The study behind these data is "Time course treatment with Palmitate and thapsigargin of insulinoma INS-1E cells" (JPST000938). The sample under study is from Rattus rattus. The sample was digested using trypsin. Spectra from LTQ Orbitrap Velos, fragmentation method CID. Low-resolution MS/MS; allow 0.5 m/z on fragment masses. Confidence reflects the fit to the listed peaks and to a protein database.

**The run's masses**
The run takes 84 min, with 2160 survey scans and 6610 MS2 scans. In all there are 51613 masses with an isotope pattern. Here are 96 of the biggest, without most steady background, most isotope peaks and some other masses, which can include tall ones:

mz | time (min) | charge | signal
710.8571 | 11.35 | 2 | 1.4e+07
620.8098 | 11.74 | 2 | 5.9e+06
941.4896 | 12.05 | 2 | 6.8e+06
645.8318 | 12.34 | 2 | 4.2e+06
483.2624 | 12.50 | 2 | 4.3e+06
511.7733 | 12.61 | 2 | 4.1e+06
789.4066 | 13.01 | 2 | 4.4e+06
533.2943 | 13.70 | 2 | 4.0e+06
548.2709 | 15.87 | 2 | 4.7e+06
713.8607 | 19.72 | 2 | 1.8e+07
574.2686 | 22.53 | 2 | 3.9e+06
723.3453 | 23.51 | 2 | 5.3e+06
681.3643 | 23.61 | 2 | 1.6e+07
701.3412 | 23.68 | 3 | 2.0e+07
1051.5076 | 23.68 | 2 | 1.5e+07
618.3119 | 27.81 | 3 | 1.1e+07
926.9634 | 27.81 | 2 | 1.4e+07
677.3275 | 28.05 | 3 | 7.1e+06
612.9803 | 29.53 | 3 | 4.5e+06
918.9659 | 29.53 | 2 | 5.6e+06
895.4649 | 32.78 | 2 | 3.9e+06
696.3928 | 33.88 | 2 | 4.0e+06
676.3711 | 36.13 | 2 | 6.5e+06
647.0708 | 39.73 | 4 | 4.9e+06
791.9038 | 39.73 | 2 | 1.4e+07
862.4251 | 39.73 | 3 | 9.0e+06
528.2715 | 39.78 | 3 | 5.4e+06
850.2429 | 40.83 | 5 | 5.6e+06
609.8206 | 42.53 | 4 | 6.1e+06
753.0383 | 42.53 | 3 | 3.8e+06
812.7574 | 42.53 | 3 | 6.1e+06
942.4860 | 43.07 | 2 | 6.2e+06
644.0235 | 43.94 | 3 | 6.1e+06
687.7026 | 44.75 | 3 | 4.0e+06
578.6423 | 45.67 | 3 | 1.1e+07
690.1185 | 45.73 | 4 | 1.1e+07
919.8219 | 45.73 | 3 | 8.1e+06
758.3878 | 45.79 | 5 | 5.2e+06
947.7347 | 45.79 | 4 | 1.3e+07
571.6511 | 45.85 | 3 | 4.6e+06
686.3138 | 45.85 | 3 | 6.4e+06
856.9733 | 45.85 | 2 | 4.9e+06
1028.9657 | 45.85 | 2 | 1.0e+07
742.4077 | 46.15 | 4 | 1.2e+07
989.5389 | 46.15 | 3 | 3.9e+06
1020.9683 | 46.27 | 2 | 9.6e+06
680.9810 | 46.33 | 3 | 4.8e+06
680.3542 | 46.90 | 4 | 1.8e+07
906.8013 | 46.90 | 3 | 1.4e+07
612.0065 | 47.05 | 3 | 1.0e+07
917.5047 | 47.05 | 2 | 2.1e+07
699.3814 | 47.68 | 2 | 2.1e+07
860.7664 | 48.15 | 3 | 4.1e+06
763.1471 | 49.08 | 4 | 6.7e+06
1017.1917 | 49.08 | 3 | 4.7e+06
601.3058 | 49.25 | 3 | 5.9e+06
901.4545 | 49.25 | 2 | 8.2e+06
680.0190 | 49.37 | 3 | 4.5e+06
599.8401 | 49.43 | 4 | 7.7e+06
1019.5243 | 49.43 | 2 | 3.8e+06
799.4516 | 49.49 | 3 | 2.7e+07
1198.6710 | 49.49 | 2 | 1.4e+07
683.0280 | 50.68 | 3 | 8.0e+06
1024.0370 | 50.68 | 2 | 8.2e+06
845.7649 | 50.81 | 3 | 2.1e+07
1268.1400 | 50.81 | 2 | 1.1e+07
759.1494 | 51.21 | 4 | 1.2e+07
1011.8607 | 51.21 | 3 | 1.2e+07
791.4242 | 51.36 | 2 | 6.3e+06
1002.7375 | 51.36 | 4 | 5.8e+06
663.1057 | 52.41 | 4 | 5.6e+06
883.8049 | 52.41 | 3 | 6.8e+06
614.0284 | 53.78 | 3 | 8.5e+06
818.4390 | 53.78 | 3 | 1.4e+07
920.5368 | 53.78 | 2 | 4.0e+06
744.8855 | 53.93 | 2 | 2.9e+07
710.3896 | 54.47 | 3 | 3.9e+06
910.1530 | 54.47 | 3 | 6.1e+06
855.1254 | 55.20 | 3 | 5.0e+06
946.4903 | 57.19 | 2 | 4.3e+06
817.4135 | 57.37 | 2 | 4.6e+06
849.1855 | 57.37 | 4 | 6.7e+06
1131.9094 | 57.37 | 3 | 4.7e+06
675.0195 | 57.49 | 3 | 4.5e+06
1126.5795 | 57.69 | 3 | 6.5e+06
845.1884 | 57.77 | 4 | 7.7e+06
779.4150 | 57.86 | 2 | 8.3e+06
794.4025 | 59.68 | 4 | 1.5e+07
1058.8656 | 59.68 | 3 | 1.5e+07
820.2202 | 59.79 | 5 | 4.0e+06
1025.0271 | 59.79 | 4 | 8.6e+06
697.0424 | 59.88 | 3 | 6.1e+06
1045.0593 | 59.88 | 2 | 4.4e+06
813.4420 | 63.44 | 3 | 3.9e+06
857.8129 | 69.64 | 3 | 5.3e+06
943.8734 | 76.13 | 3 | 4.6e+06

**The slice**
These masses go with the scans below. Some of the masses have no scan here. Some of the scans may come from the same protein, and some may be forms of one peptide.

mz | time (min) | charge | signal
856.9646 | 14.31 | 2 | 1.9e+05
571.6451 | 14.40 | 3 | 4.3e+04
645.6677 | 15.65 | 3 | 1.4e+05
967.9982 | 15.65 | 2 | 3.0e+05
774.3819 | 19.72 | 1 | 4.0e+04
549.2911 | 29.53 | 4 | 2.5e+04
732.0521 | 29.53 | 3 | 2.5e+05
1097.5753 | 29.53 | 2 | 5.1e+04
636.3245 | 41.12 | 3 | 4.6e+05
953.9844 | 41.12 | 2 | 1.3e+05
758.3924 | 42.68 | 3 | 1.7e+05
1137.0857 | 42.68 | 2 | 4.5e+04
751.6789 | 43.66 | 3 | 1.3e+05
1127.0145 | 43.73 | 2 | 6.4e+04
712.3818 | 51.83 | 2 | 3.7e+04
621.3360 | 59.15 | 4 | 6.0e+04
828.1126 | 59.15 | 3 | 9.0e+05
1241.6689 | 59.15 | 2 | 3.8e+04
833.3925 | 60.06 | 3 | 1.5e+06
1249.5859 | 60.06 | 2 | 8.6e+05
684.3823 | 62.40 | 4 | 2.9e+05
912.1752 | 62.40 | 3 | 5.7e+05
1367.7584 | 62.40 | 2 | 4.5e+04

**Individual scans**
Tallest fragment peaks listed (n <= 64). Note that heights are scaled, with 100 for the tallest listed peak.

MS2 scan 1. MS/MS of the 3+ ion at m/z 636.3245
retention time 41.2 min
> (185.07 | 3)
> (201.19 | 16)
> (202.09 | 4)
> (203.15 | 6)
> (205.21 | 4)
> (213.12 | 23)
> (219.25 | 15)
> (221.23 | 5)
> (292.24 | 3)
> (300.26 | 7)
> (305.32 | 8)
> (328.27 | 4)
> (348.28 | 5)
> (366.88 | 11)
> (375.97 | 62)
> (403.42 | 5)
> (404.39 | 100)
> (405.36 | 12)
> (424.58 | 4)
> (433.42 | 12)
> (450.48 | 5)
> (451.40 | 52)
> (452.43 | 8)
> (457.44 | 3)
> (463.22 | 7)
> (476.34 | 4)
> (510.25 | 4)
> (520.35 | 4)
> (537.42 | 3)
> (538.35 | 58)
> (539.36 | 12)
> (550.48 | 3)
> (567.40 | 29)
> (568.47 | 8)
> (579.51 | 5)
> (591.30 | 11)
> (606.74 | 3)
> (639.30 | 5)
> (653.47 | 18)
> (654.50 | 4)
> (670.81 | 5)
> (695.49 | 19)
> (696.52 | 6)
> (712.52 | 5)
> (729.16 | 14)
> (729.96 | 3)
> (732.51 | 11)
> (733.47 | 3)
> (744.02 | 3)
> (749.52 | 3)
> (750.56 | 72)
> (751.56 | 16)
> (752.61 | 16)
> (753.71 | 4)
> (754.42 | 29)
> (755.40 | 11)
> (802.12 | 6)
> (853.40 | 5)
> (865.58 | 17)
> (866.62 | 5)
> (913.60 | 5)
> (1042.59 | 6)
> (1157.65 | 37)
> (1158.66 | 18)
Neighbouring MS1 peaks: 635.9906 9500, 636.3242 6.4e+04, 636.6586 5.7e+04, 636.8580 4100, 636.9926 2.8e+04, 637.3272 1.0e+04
Candidates:
1. [iTRAQ8plex]-VYQW[Dioxidation]EDPDSK[iTRAQ8plex] - 90%
What each peak is: y1 451.40, y2 538.35, y3 653.47, y4 750.56, y4^2 375.97, y5 865.58, y8^2 670.81, b1 404.39, b2 567.40, b3 695.49, b4 913.60, b5 1042.59, b6 1157.65, b6^2 579.51, b9^2 729.16, y2-18 520.35, y4-18 732.51, y5^2 or y1-18 433.42, b1 13C 405.36, y1 13C 452.43, y2 13C 539.36, b2 13C 568.47, y3 13C 654.50, b3 13C 696.52, y4 13C 751.56, y5 13C 866.62, b6 13C 1158.66

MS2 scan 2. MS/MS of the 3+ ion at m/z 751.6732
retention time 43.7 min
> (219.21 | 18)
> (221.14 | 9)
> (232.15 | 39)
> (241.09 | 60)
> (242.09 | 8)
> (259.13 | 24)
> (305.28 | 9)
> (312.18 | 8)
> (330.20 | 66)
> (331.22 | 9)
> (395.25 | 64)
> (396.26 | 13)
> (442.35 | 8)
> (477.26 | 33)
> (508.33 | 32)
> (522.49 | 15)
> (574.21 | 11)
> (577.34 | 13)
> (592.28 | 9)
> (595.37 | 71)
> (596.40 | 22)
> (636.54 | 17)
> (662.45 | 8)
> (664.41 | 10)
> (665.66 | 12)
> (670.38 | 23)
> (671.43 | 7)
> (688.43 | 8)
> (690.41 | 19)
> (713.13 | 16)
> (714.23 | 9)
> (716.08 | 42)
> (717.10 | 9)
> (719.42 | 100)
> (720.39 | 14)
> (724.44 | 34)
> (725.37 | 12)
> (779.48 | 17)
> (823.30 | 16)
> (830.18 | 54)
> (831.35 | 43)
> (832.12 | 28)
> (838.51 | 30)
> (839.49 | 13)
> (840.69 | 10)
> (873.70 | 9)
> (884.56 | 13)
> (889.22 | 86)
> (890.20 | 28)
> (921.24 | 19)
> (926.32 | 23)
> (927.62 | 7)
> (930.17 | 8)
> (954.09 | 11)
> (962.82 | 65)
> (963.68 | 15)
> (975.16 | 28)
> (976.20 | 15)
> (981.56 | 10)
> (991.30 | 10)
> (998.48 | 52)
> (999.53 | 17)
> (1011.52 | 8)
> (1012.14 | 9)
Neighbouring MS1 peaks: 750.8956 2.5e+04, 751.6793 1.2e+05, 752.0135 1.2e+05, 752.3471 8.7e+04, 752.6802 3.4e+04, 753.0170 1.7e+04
Candidates:
1. [Acetyl]-SEAFDC[Carbamidomethyl]AK[iTRAQ8plex]C[Carbamidomethyl]NESLYGR - 90%
What each peak is: y2 232.15, y3 395.25, y4 508.33, y5 595.37, y6 724.44, y7 838.51, y8 998.48, y9^2 716.08, y12^2 889.22, y13^2 962.82, b2 259.13, b3 330.20, b4 477.26, b5 592.28, b7 823.30, b11^2 830.18, b12^2 873.70, b13^2 930.17, b14^2 1011.52, y5-18 577.34, b2-18 241.09, b3-18 312.18, y3 13C 396.26, y5 13C 596.40, y6 13C 725.37, y7 13C 839.49, y8 13C 999.53

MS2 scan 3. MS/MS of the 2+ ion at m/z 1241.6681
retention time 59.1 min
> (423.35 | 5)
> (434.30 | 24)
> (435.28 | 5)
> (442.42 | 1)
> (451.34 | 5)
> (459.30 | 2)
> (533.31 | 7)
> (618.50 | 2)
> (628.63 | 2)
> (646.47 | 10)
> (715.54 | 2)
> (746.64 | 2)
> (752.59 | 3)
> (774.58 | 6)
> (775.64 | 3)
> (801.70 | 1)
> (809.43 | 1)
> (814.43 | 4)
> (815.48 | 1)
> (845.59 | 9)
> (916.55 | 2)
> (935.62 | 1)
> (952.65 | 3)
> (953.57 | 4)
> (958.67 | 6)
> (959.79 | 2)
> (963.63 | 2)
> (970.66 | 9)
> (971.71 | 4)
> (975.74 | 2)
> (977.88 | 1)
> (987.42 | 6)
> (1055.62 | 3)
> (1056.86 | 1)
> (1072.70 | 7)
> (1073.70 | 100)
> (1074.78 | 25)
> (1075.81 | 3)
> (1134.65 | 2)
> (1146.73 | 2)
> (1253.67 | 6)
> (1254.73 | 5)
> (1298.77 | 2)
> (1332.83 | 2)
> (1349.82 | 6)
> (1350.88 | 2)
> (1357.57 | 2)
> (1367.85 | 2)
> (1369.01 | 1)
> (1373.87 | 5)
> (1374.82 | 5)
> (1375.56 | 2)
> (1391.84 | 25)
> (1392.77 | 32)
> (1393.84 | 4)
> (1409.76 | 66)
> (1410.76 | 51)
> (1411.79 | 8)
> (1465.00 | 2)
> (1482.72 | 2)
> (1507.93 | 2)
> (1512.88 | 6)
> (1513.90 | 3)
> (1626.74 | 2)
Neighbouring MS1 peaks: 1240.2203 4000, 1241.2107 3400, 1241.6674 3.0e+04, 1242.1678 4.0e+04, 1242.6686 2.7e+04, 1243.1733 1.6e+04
Candidates:
1. [iTRAQ8plex]-EVLQALDPQVDYLRDFTR - 99%
What each peak is: y3 423.35, y7 970.66, y11 1409.76, b1 434.30, b2 533.31, b3 646.47, b4 774.58, b5 845.59, b6 958.67, b7 1073.70, b9 1298.77, b11 1512.88, y7-18 952.65, y7-17 953.57, y11-18 1391.84, y11-17 1392.77, y12-17 1507.93, b7-18 1055.62, a3 618.50, b1 13C 435.28, b4 13C 775.64, b6 13C 959.79, y7 13C 971.71, b7 13C 1074.78, y11-17 13C 1393.84, y11 13C 1410.76, b11 13C 1513.90

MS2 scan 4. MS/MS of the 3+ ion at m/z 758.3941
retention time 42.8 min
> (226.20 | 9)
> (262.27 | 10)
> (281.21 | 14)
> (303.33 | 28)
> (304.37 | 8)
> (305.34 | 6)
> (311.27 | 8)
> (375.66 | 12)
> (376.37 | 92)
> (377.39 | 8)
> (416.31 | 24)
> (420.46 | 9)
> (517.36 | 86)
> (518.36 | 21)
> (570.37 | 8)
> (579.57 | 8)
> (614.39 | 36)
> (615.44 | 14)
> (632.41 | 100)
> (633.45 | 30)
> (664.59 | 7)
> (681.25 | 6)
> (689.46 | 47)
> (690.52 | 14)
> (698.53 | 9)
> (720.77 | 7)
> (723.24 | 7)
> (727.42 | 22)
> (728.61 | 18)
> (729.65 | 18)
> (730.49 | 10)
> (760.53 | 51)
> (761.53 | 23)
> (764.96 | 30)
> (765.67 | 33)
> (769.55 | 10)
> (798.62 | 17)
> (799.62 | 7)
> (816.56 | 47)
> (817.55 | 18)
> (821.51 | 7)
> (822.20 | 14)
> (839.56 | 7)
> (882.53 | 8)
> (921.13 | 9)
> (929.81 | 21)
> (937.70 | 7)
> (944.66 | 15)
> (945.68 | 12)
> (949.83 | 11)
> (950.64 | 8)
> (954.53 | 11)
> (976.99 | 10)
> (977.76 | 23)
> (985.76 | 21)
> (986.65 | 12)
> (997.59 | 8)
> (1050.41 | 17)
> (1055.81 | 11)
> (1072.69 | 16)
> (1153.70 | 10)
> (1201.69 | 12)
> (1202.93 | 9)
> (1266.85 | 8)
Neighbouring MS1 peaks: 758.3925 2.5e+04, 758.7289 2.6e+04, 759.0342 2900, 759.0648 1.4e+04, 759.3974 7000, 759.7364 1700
Candidates:
1. [iTRAQ8plex]-APSEAPQSEQQALDTLQR - 99%
What each peak is: y2 303.33, y3 416.31, y4 517.36, y5 632.41, y7 816.56, y8 944.66, y17^2 949.83, b1 376.37, b4 689.46, b5 760.53, b12^2 764.96, b13^2 821.51, b15^2 929.81, b17^2 1050.41, y5-18 614.39, y6-18 727.42, y7-18 798.62, b6-18 839.56, y9 or b8 1072.69, y10 or b9 1201.69, b1 13C 377.39, y4 13C 518.36, y5 13C 633.45, b4 13C 690.52, b5 13C 761.53, y7 13C 817.55

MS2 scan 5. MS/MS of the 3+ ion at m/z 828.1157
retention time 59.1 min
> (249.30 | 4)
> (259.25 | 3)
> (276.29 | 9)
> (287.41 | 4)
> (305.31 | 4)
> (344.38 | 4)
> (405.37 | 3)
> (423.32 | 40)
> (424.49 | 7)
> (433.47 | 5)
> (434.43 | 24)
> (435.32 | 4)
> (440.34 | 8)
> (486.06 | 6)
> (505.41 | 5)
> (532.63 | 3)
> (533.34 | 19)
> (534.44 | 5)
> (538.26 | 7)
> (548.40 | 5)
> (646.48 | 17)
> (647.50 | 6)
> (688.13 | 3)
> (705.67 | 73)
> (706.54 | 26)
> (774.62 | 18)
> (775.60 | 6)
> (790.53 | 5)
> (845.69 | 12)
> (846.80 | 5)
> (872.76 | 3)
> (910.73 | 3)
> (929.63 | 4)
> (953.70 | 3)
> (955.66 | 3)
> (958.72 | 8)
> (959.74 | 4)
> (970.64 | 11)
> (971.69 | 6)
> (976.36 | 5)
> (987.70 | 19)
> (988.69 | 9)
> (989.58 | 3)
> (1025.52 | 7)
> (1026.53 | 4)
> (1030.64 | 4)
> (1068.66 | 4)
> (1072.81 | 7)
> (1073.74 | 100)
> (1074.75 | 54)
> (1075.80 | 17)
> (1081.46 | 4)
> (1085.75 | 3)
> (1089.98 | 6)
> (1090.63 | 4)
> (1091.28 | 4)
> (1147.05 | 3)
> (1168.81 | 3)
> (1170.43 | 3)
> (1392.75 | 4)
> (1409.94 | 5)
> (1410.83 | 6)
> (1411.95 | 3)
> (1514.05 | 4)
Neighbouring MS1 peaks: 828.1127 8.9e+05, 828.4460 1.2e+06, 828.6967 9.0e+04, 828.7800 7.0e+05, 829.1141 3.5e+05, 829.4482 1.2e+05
Same neutral mass as scan 3, in a different charge state and at about the same time. Recurring here: scan 3's b3, b4, b5, b6, b7, y3, y7 and y11.
Candidates:
1. [iTRAQ8plex]-EVLQALDPQVDYLRDFTR - 99%
What each peak is: y2 276.29, y3 423.32, y4 538.26, y7 970.64, y7^2 486.06, y8 1085.75, y11 1409.94, y11^2 705.67, b1 434.43, b2 533.34, b3 646.48, b4 774.62, b5 845.69, b6 958.72, b7 1073.74, b15^2 1030.64, y2-17 259.25, y3-18 405.37, y6-17 790.53, y8-17 1068.66, a2 505.41, y3 13C 424.49, b1 13C 435.32, b2 13C 534.44, b3 13C 647.50, b4 13C 775.60, b5 13C 846.80, b6 13C 959.74, y7 13C 971.69, b7 13C 1074.75

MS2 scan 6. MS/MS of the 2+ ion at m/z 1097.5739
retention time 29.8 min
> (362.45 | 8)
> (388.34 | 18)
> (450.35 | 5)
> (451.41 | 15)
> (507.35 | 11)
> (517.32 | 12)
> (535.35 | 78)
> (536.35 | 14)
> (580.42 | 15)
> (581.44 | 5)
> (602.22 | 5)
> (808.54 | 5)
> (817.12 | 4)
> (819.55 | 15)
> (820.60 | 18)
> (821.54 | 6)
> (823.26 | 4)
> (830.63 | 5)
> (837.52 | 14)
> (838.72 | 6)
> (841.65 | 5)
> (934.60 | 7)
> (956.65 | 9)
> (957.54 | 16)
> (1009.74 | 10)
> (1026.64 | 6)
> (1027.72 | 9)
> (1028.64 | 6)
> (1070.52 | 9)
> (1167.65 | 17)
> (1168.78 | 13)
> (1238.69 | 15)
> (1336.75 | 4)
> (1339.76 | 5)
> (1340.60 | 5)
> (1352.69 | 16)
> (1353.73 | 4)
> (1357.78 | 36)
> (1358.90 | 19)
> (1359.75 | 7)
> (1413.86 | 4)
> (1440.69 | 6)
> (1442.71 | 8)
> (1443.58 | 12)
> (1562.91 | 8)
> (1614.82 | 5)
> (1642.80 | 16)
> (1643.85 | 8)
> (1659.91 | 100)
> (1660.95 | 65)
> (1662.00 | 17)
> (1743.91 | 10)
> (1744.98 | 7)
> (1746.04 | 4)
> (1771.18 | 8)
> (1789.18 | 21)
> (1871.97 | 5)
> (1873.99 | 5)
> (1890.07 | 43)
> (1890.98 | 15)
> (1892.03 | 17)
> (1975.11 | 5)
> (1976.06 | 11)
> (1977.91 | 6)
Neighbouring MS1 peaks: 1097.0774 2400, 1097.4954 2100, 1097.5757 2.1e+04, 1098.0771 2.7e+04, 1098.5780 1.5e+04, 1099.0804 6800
Candidates:
1. [iTRAQ8plex]-TEPPLNASAGDQEEK[iTRAQ8plex] - 99%
What each peak is: y1 451.41, y2 580.42, y4 837.52, y8 1167.65, y9 1238.69, y10 1352.69, y12 1562.91, y13 1659.91, y13^2 830.63, b2 535.35, b6 956.65, b7 1027.72, b11 1357.78, b13 1614.82, b14 1743.91, y4-18 819.55, y5-18 934.60, y13-17 1642.80, b2-18 517.32, b11-18 1339.76, b11-17 1340.60, a2 507.35, y6 or b7-18 1009.74, b2 13C 536.35, y2 13C 581.44, y4 13C 838.72, b7 13C 1028.64, y8 13C 1168.78, y10 13C 1353.73, b11 13C 1358.90, y13-17 13C 1643.85, y13 13C 1660.95, b14 13C 1744.98

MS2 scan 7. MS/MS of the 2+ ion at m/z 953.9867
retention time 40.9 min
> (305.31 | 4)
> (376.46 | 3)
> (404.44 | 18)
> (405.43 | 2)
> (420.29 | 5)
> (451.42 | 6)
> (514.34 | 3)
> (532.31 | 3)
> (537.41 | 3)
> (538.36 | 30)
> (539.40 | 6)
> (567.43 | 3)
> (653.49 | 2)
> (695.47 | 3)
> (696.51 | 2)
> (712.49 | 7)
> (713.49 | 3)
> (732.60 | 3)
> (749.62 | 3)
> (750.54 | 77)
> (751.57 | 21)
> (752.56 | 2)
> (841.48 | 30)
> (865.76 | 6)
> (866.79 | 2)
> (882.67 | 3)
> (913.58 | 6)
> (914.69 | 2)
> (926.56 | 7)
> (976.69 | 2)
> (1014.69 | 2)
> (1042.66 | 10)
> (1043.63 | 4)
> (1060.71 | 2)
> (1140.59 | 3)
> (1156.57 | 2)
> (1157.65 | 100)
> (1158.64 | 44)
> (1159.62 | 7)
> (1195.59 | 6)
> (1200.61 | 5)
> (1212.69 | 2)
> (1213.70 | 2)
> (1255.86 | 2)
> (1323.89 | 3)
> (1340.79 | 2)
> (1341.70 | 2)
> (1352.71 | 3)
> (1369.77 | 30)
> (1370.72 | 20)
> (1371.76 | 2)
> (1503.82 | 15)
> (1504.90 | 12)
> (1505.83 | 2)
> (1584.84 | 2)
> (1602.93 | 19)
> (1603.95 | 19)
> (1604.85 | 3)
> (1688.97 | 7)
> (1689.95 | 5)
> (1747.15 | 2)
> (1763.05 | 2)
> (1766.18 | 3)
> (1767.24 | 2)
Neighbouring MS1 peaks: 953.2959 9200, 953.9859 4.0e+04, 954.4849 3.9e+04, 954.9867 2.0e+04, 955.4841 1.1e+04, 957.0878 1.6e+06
Same neutral mass as scan 1, in a different charge state and at about the same time. The peaks in common include that scan's b3, b4, b5, b6, y1, y2, y3 and y4.
Candidates:
1. [iTRAQ8plex]-VYQW[Dioxidation]EDPDSK[iTRAQ8plex] - 90%
What each peak is: y1 451.42, y2 538.36, y3 653.49, y4 750.54, y7 1212.69, y8 1340.79, y9 1503.82, b1 404.44, b2 567.43, b3 695.47, b4 913.58, b5 1042.66, b6 1157.65, b8 1369.77, y4-18 732.60, y6-18 976.69, y7-17 1195.59, b6-17 1140.59, b8-17 1352.71, a1 376.46, a5 1014.69, a8 1341.70, b1 13C 405.43, b3 13C 696.51, y4 13C 751.57, b4 13C 914.69, b5 13C 1043.63, b6 13C 1158.64, y7 13C 1213.70, b8 13C 1370.72, y9 13C 1504.90

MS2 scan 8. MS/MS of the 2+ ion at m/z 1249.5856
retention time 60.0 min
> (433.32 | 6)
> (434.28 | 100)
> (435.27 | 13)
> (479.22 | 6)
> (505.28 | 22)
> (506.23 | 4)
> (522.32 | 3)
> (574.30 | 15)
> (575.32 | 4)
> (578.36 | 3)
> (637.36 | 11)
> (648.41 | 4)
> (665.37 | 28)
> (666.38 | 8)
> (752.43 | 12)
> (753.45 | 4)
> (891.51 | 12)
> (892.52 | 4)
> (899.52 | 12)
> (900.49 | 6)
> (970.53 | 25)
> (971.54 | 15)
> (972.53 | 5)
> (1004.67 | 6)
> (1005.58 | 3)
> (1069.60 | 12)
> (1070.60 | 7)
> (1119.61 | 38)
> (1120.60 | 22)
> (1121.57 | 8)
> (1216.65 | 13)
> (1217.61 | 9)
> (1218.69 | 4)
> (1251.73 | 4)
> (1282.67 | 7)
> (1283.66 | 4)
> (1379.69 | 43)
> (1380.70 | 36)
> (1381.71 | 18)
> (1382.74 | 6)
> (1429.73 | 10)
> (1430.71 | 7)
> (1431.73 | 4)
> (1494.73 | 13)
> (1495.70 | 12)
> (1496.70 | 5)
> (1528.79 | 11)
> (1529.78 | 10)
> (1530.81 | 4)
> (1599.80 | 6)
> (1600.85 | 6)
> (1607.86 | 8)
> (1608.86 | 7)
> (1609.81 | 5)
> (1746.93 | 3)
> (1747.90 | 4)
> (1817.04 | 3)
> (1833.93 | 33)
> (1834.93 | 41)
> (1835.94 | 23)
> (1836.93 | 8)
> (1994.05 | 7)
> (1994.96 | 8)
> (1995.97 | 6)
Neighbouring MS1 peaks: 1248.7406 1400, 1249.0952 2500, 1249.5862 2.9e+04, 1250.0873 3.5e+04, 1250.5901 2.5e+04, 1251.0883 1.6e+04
Candidates:
1. [iTRAQ8plex]-EAC[Carbamidomethyl]PELDYFVAFSSVSC[Carbamidomethyl]GR - 99%
What each peak is: y4 479.22, y5 578.36, y7 752.43, y8 899.52, y9 970.53, y10 1069.60, y11 1216.65, y12 1379.69, y13 1494.73, y14 1607.86, y16 1833.93, y17 1994.05, b1 434.28, b2 505.28, b5 891.51, b6 1004.67, b7 1119.61, b8 1282.67, b9 1429.73, b10 1528.79, b11 1599.80, b12 1746.93, a3 637.36, y6 or b3 665.37, b1 13C 435.27, b2 13C 506.23, y7 13C 753.45, b5 13C 892.52, y8 13C 900.49, y9 13C 971.54, b6 13C 1005.58, y10 13C 1070.60, b7 13C 1120.60, y11 13C 1217.61, b8 13C 1283.66, y12 13C 1380.70, b9 13C 1430.71, y13 13C 1495.70, b10 13C 1529.78, b11 13C 1600.85, y14 13C 1608.86, b12 13C 1747.90, y16 13C 1834.93, y17 13C 1994.96

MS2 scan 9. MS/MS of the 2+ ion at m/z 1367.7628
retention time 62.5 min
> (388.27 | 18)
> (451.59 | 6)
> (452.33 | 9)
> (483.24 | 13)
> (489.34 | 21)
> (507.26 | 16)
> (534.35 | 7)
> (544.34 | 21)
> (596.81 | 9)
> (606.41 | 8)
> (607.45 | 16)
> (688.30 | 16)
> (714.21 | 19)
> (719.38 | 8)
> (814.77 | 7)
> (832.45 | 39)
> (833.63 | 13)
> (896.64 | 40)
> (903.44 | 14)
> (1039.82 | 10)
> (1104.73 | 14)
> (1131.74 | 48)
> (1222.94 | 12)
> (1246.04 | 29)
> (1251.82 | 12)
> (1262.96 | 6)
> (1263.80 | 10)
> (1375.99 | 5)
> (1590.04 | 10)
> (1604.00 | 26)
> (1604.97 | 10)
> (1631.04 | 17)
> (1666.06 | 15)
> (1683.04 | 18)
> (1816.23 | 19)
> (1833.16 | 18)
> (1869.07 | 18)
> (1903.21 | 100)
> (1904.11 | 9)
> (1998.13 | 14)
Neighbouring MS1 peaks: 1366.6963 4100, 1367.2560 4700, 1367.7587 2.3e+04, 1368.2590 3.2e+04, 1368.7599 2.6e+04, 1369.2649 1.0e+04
Candidates:
1. [iTRAQ8plex]-TTVLLADINDFGTVNEIYK[iTRAQ8plex] - 99%
What each peak is: y1 451.59, y9^2 688.30, y11 1604.00, y14 1903.21, b2 507.26, b3 606.41, b4 719.38, b5 832.45, b6 903.44, b8 1131.74, b9 1246.04, b13 1666.06, y15-18 1998.13, b2-18 489.34, b5-18 814.77, b5 13C 833.63, y11 13C 1604.97, y14 13C 1904.11

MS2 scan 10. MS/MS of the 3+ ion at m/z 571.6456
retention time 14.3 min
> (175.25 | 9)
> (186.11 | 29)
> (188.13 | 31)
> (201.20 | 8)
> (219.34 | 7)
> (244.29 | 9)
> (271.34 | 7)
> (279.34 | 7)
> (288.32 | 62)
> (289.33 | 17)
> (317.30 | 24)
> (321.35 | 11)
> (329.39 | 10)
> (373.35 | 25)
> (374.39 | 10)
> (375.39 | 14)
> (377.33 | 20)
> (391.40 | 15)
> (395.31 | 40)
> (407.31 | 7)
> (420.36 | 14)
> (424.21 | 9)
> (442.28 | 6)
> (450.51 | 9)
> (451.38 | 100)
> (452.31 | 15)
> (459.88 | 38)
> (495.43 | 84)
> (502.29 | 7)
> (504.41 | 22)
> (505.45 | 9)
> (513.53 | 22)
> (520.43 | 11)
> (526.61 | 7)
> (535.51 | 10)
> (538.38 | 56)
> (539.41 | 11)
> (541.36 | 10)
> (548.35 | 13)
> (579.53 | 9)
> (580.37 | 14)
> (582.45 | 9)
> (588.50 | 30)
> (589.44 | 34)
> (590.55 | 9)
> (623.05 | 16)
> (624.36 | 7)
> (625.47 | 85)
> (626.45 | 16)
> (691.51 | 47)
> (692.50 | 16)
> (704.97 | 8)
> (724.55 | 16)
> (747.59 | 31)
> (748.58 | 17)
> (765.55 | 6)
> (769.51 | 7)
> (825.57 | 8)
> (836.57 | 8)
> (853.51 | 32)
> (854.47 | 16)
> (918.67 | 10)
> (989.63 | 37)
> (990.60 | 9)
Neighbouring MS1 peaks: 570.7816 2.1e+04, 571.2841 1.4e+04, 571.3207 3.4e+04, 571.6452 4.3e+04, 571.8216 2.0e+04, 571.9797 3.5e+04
Candidates:
1. [iTRAQ8plex]-DQPSDAAVSSK[iTRAQ8plex] - 99%
What each peak is: y1 451.38, y2 538.38, y3 625.47, y4 724.55, b1 420.36, b2 548.35, b5^2 424.21, b6 918.67, b6^2 459.88, b7 989.63, b7^2 495.43, b9^2 588.50, b9-18^2 579.53, b10-18^2 623.05, a2 or y2-18 520.43, y1 13C 452.31, y2 13C 539.41, y3 13C 626.45, b7 13C 990.60

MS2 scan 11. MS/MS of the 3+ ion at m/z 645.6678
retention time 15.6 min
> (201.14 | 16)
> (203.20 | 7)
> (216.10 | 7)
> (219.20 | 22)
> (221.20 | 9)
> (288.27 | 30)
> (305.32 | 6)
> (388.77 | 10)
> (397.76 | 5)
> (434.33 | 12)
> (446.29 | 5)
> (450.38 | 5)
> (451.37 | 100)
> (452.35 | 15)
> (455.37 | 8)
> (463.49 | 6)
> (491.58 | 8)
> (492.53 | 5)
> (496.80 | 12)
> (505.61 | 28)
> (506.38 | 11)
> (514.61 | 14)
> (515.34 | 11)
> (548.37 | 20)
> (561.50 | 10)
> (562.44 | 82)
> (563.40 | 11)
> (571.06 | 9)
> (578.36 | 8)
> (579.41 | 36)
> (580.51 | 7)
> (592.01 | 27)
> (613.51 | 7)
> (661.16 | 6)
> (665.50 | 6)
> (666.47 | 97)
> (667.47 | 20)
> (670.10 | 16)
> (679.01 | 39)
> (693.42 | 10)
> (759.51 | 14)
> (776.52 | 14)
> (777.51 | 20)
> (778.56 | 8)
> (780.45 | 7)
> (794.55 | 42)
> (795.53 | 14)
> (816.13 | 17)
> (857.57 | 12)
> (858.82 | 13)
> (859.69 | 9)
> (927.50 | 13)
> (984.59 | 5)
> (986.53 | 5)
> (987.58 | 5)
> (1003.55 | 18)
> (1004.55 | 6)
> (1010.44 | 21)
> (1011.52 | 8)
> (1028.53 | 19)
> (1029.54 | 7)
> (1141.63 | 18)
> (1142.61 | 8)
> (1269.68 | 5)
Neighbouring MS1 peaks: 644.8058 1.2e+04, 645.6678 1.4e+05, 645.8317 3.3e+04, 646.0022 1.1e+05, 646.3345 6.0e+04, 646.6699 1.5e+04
Candidates:
1. [iTRAQ8plex]-GTDDSM[Oxidation]TLQSQK[iTRAQ8plex] - 99%
What each peak is: y1 451.37, y2 579.41, y3 666.47, y4 794.55, y4^2 397.76, b2 463.49, b4 693.42, b5 780.45, b6 927.50, b7 1028.53, b8 1141.63, b9 1269.68, b10^2 679.01, y1-17 434.33, y2-18 561.50, y4-18 776.52, y4-17 777.51, b6-18^2 455.37, b10-18^2 670.10, b8-18^2 or y2-17 562.44, y1 13C 452.35, y2 13C 580.51, y3 13C 667.47, y4 13C 795.53, b7 13C 1029.54, b8 13C 1142.61

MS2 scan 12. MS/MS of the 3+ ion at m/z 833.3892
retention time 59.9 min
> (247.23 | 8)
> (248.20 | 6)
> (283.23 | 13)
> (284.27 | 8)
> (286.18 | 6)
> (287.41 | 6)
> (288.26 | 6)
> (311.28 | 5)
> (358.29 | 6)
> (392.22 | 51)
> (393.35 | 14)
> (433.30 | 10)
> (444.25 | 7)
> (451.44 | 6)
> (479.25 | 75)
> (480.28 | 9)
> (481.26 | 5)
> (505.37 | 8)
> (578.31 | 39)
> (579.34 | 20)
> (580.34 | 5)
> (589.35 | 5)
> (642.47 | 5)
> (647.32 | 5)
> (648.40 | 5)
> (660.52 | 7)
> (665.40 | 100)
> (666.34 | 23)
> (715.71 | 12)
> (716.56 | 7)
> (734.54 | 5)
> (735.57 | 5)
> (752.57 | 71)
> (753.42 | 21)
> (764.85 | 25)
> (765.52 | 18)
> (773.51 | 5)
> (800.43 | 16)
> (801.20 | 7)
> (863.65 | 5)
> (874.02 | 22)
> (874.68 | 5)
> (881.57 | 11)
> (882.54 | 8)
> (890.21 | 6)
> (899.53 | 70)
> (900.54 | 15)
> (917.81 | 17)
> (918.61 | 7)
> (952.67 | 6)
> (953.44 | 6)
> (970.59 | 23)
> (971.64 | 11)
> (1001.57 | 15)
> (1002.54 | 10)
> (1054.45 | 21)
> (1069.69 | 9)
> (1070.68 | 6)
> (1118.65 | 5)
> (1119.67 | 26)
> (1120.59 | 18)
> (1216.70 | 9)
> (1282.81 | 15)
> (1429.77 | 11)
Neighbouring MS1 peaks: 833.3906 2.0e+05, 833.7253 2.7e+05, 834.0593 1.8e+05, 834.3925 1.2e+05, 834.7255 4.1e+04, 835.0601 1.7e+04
The same neutral mass as scan 8, at another charge and at about the same time. Shared peaks include scan 8's b9, y4, y5, y7, y8, y9, y10 and y11.
Candidates:
1. [iTRAQ8plex]-EAC[Carbamidomethyl]PELDYFVAFSSVSC[Carbamidomethyl]GR - 99%
What each peak is: y3 392.22, y4 479.25, y5 578.31, y7 752.57, y8 899.53, y9 970.59, y10 1069.69, y11 1216.70, b2 505.37, b7 1119.67, b8 1282.81, b9 1429.77, b9^2 715.71, b10^2 764.85, b11^2 800.43, b12^2 874.02, b16^2 1054.45, y8-18 881.57, b15-18^2 1001.57, y6 or b3 665.40, y16^2 or b13^2 917.81, y3 13C 393.35, y4 13C 480.28, y5 13C 579.34, y7 13C 753.42, y8 13C 900.54, y9 13C 971.64, y10 13C 1070.68, b7 13C 1120.59

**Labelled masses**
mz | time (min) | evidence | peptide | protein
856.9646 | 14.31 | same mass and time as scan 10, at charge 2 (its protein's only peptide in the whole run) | [iTRAQ8plex]-DQPSDAAVSSK[iTRAQ8plex] | Mapk9 (rests on one peptide)
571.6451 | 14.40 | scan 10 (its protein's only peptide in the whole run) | [iTRAQ8plex]-DQPSDAAVSSK[iTRAQ8plex] | Mapk9 (rests on one peptide)
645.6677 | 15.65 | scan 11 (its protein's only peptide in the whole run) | [iTRAQ8plex]-GTDDSM[Oxidation]TLQSQK[iTRAQ8plex] | Sap18 (rests on one peptide)
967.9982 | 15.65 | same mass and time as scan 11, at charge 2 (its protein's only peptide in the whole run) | [iTRAQ8plex]-GTDDSM[Oxidation]TLQSQK[iTRAQ8plex] | Sap18 (rests on one peptide)
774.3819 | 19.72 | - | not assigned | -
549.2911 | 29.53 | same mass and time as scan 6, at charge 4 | [iTRAQ8plex]-TEPPLNASAGDQEEK[iTRAQ8plex] | Hyou1
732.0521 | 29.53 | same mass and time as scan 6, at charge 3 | [iTRAQ8plex]-TEPPLNASAGDQEEK[iTRAQ8plex] | Hyou1
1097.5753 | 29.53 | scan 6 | [iTRAQ8plex]-TEPPLNASAGDQEEK[iTRAQ8plex] | Hyou1
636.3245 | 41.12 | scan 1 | [iTRAQ8plex]-VYQW[Dioxidation]EDPDSK[iTRAQ8plex] | Fasn
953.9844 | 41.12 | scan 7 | [iTRAQ8plex]-VYQW[Dioxidation]EDPDSK[iTRAQ8plex] | Fasn
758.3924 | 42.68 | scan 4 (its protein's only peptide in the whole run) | [iTRAQ8plex]-APSEAPQSEQQALDTLQR | Nfkb2 (rests on one peptide)
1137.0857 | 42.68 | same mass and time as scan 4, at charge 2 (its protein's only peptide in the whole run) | [iTRAQ8plex]-APSEAPQSEQQALDTLQR | Nfkb2 (rests on one peptide)
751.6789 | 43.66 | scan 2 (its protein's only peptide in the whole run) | [Acetyl]-SEAFDC[Carbamidomethyl]AK[iTRAQ8plex]C[Carbamidomethyl]NESLYGR | Fhl3 (rests on one peptide)
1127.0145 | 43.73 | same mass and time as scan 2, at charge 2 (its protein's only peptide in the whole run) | [Acetyl]-SEAFDC[Carbamidomethyl]AK[iTRAQ8plex]C[Carbamidomethyl]NESLYGR | Fhl3 (rests on one peptide)
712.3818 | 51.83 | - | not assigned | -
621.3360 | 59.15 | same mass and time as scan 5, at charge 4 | [iTRAQ8plex]-EVLQALDPQVDYLRDFTR | Macf1
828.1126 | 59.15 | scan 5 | [iTRAQ8plex]-EVLQALDPQVDYLRDFTR | Macf1
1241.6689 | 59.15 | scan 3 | [iTRAQ8plex]-EVLQALDPQVDYLRDFTR | Macf1
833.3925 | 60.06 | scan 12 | [iTRAQ8plex]-EAC[Carbamidomethyl]PELDYFVAFSSVSC[Carbamidomethyl]GR | Fasn
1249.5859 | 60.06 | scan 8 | [iTRAQ8plex]-EAC[Carbamidomethyl]PELDYFVAFSSVSC[Carbamidomethyl]GR | Fasn
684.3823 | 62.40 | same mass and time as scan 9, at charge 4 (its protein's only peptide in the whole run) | [iTRAQ8plex]-TTVLLADINDFGTVNEIYK[iTRAQ8plex] | Rida (rests on one peptide)
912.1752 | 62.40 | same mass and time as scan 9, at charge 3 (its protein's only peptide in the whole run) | [iTRAQ8plex]-TTVLLADINDFGTVNEIYK[iTRAQ8plex] | Rida (rests on one peptide)
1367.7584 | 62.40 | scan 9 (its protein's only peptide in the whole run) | [iTRAQ8plex]-TTVLLADINDFGTVNEIYK[iTRAQ8plex] | Rida (rests on one peptide)

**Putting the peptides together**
- Scans 1, 7, 8 and 12: 2 peptides of Fatty acid synthase (Fasn, P12785, Rattus norvegicus). These scans cover residues 958-967 and 2002-2020 of its 2505 residues.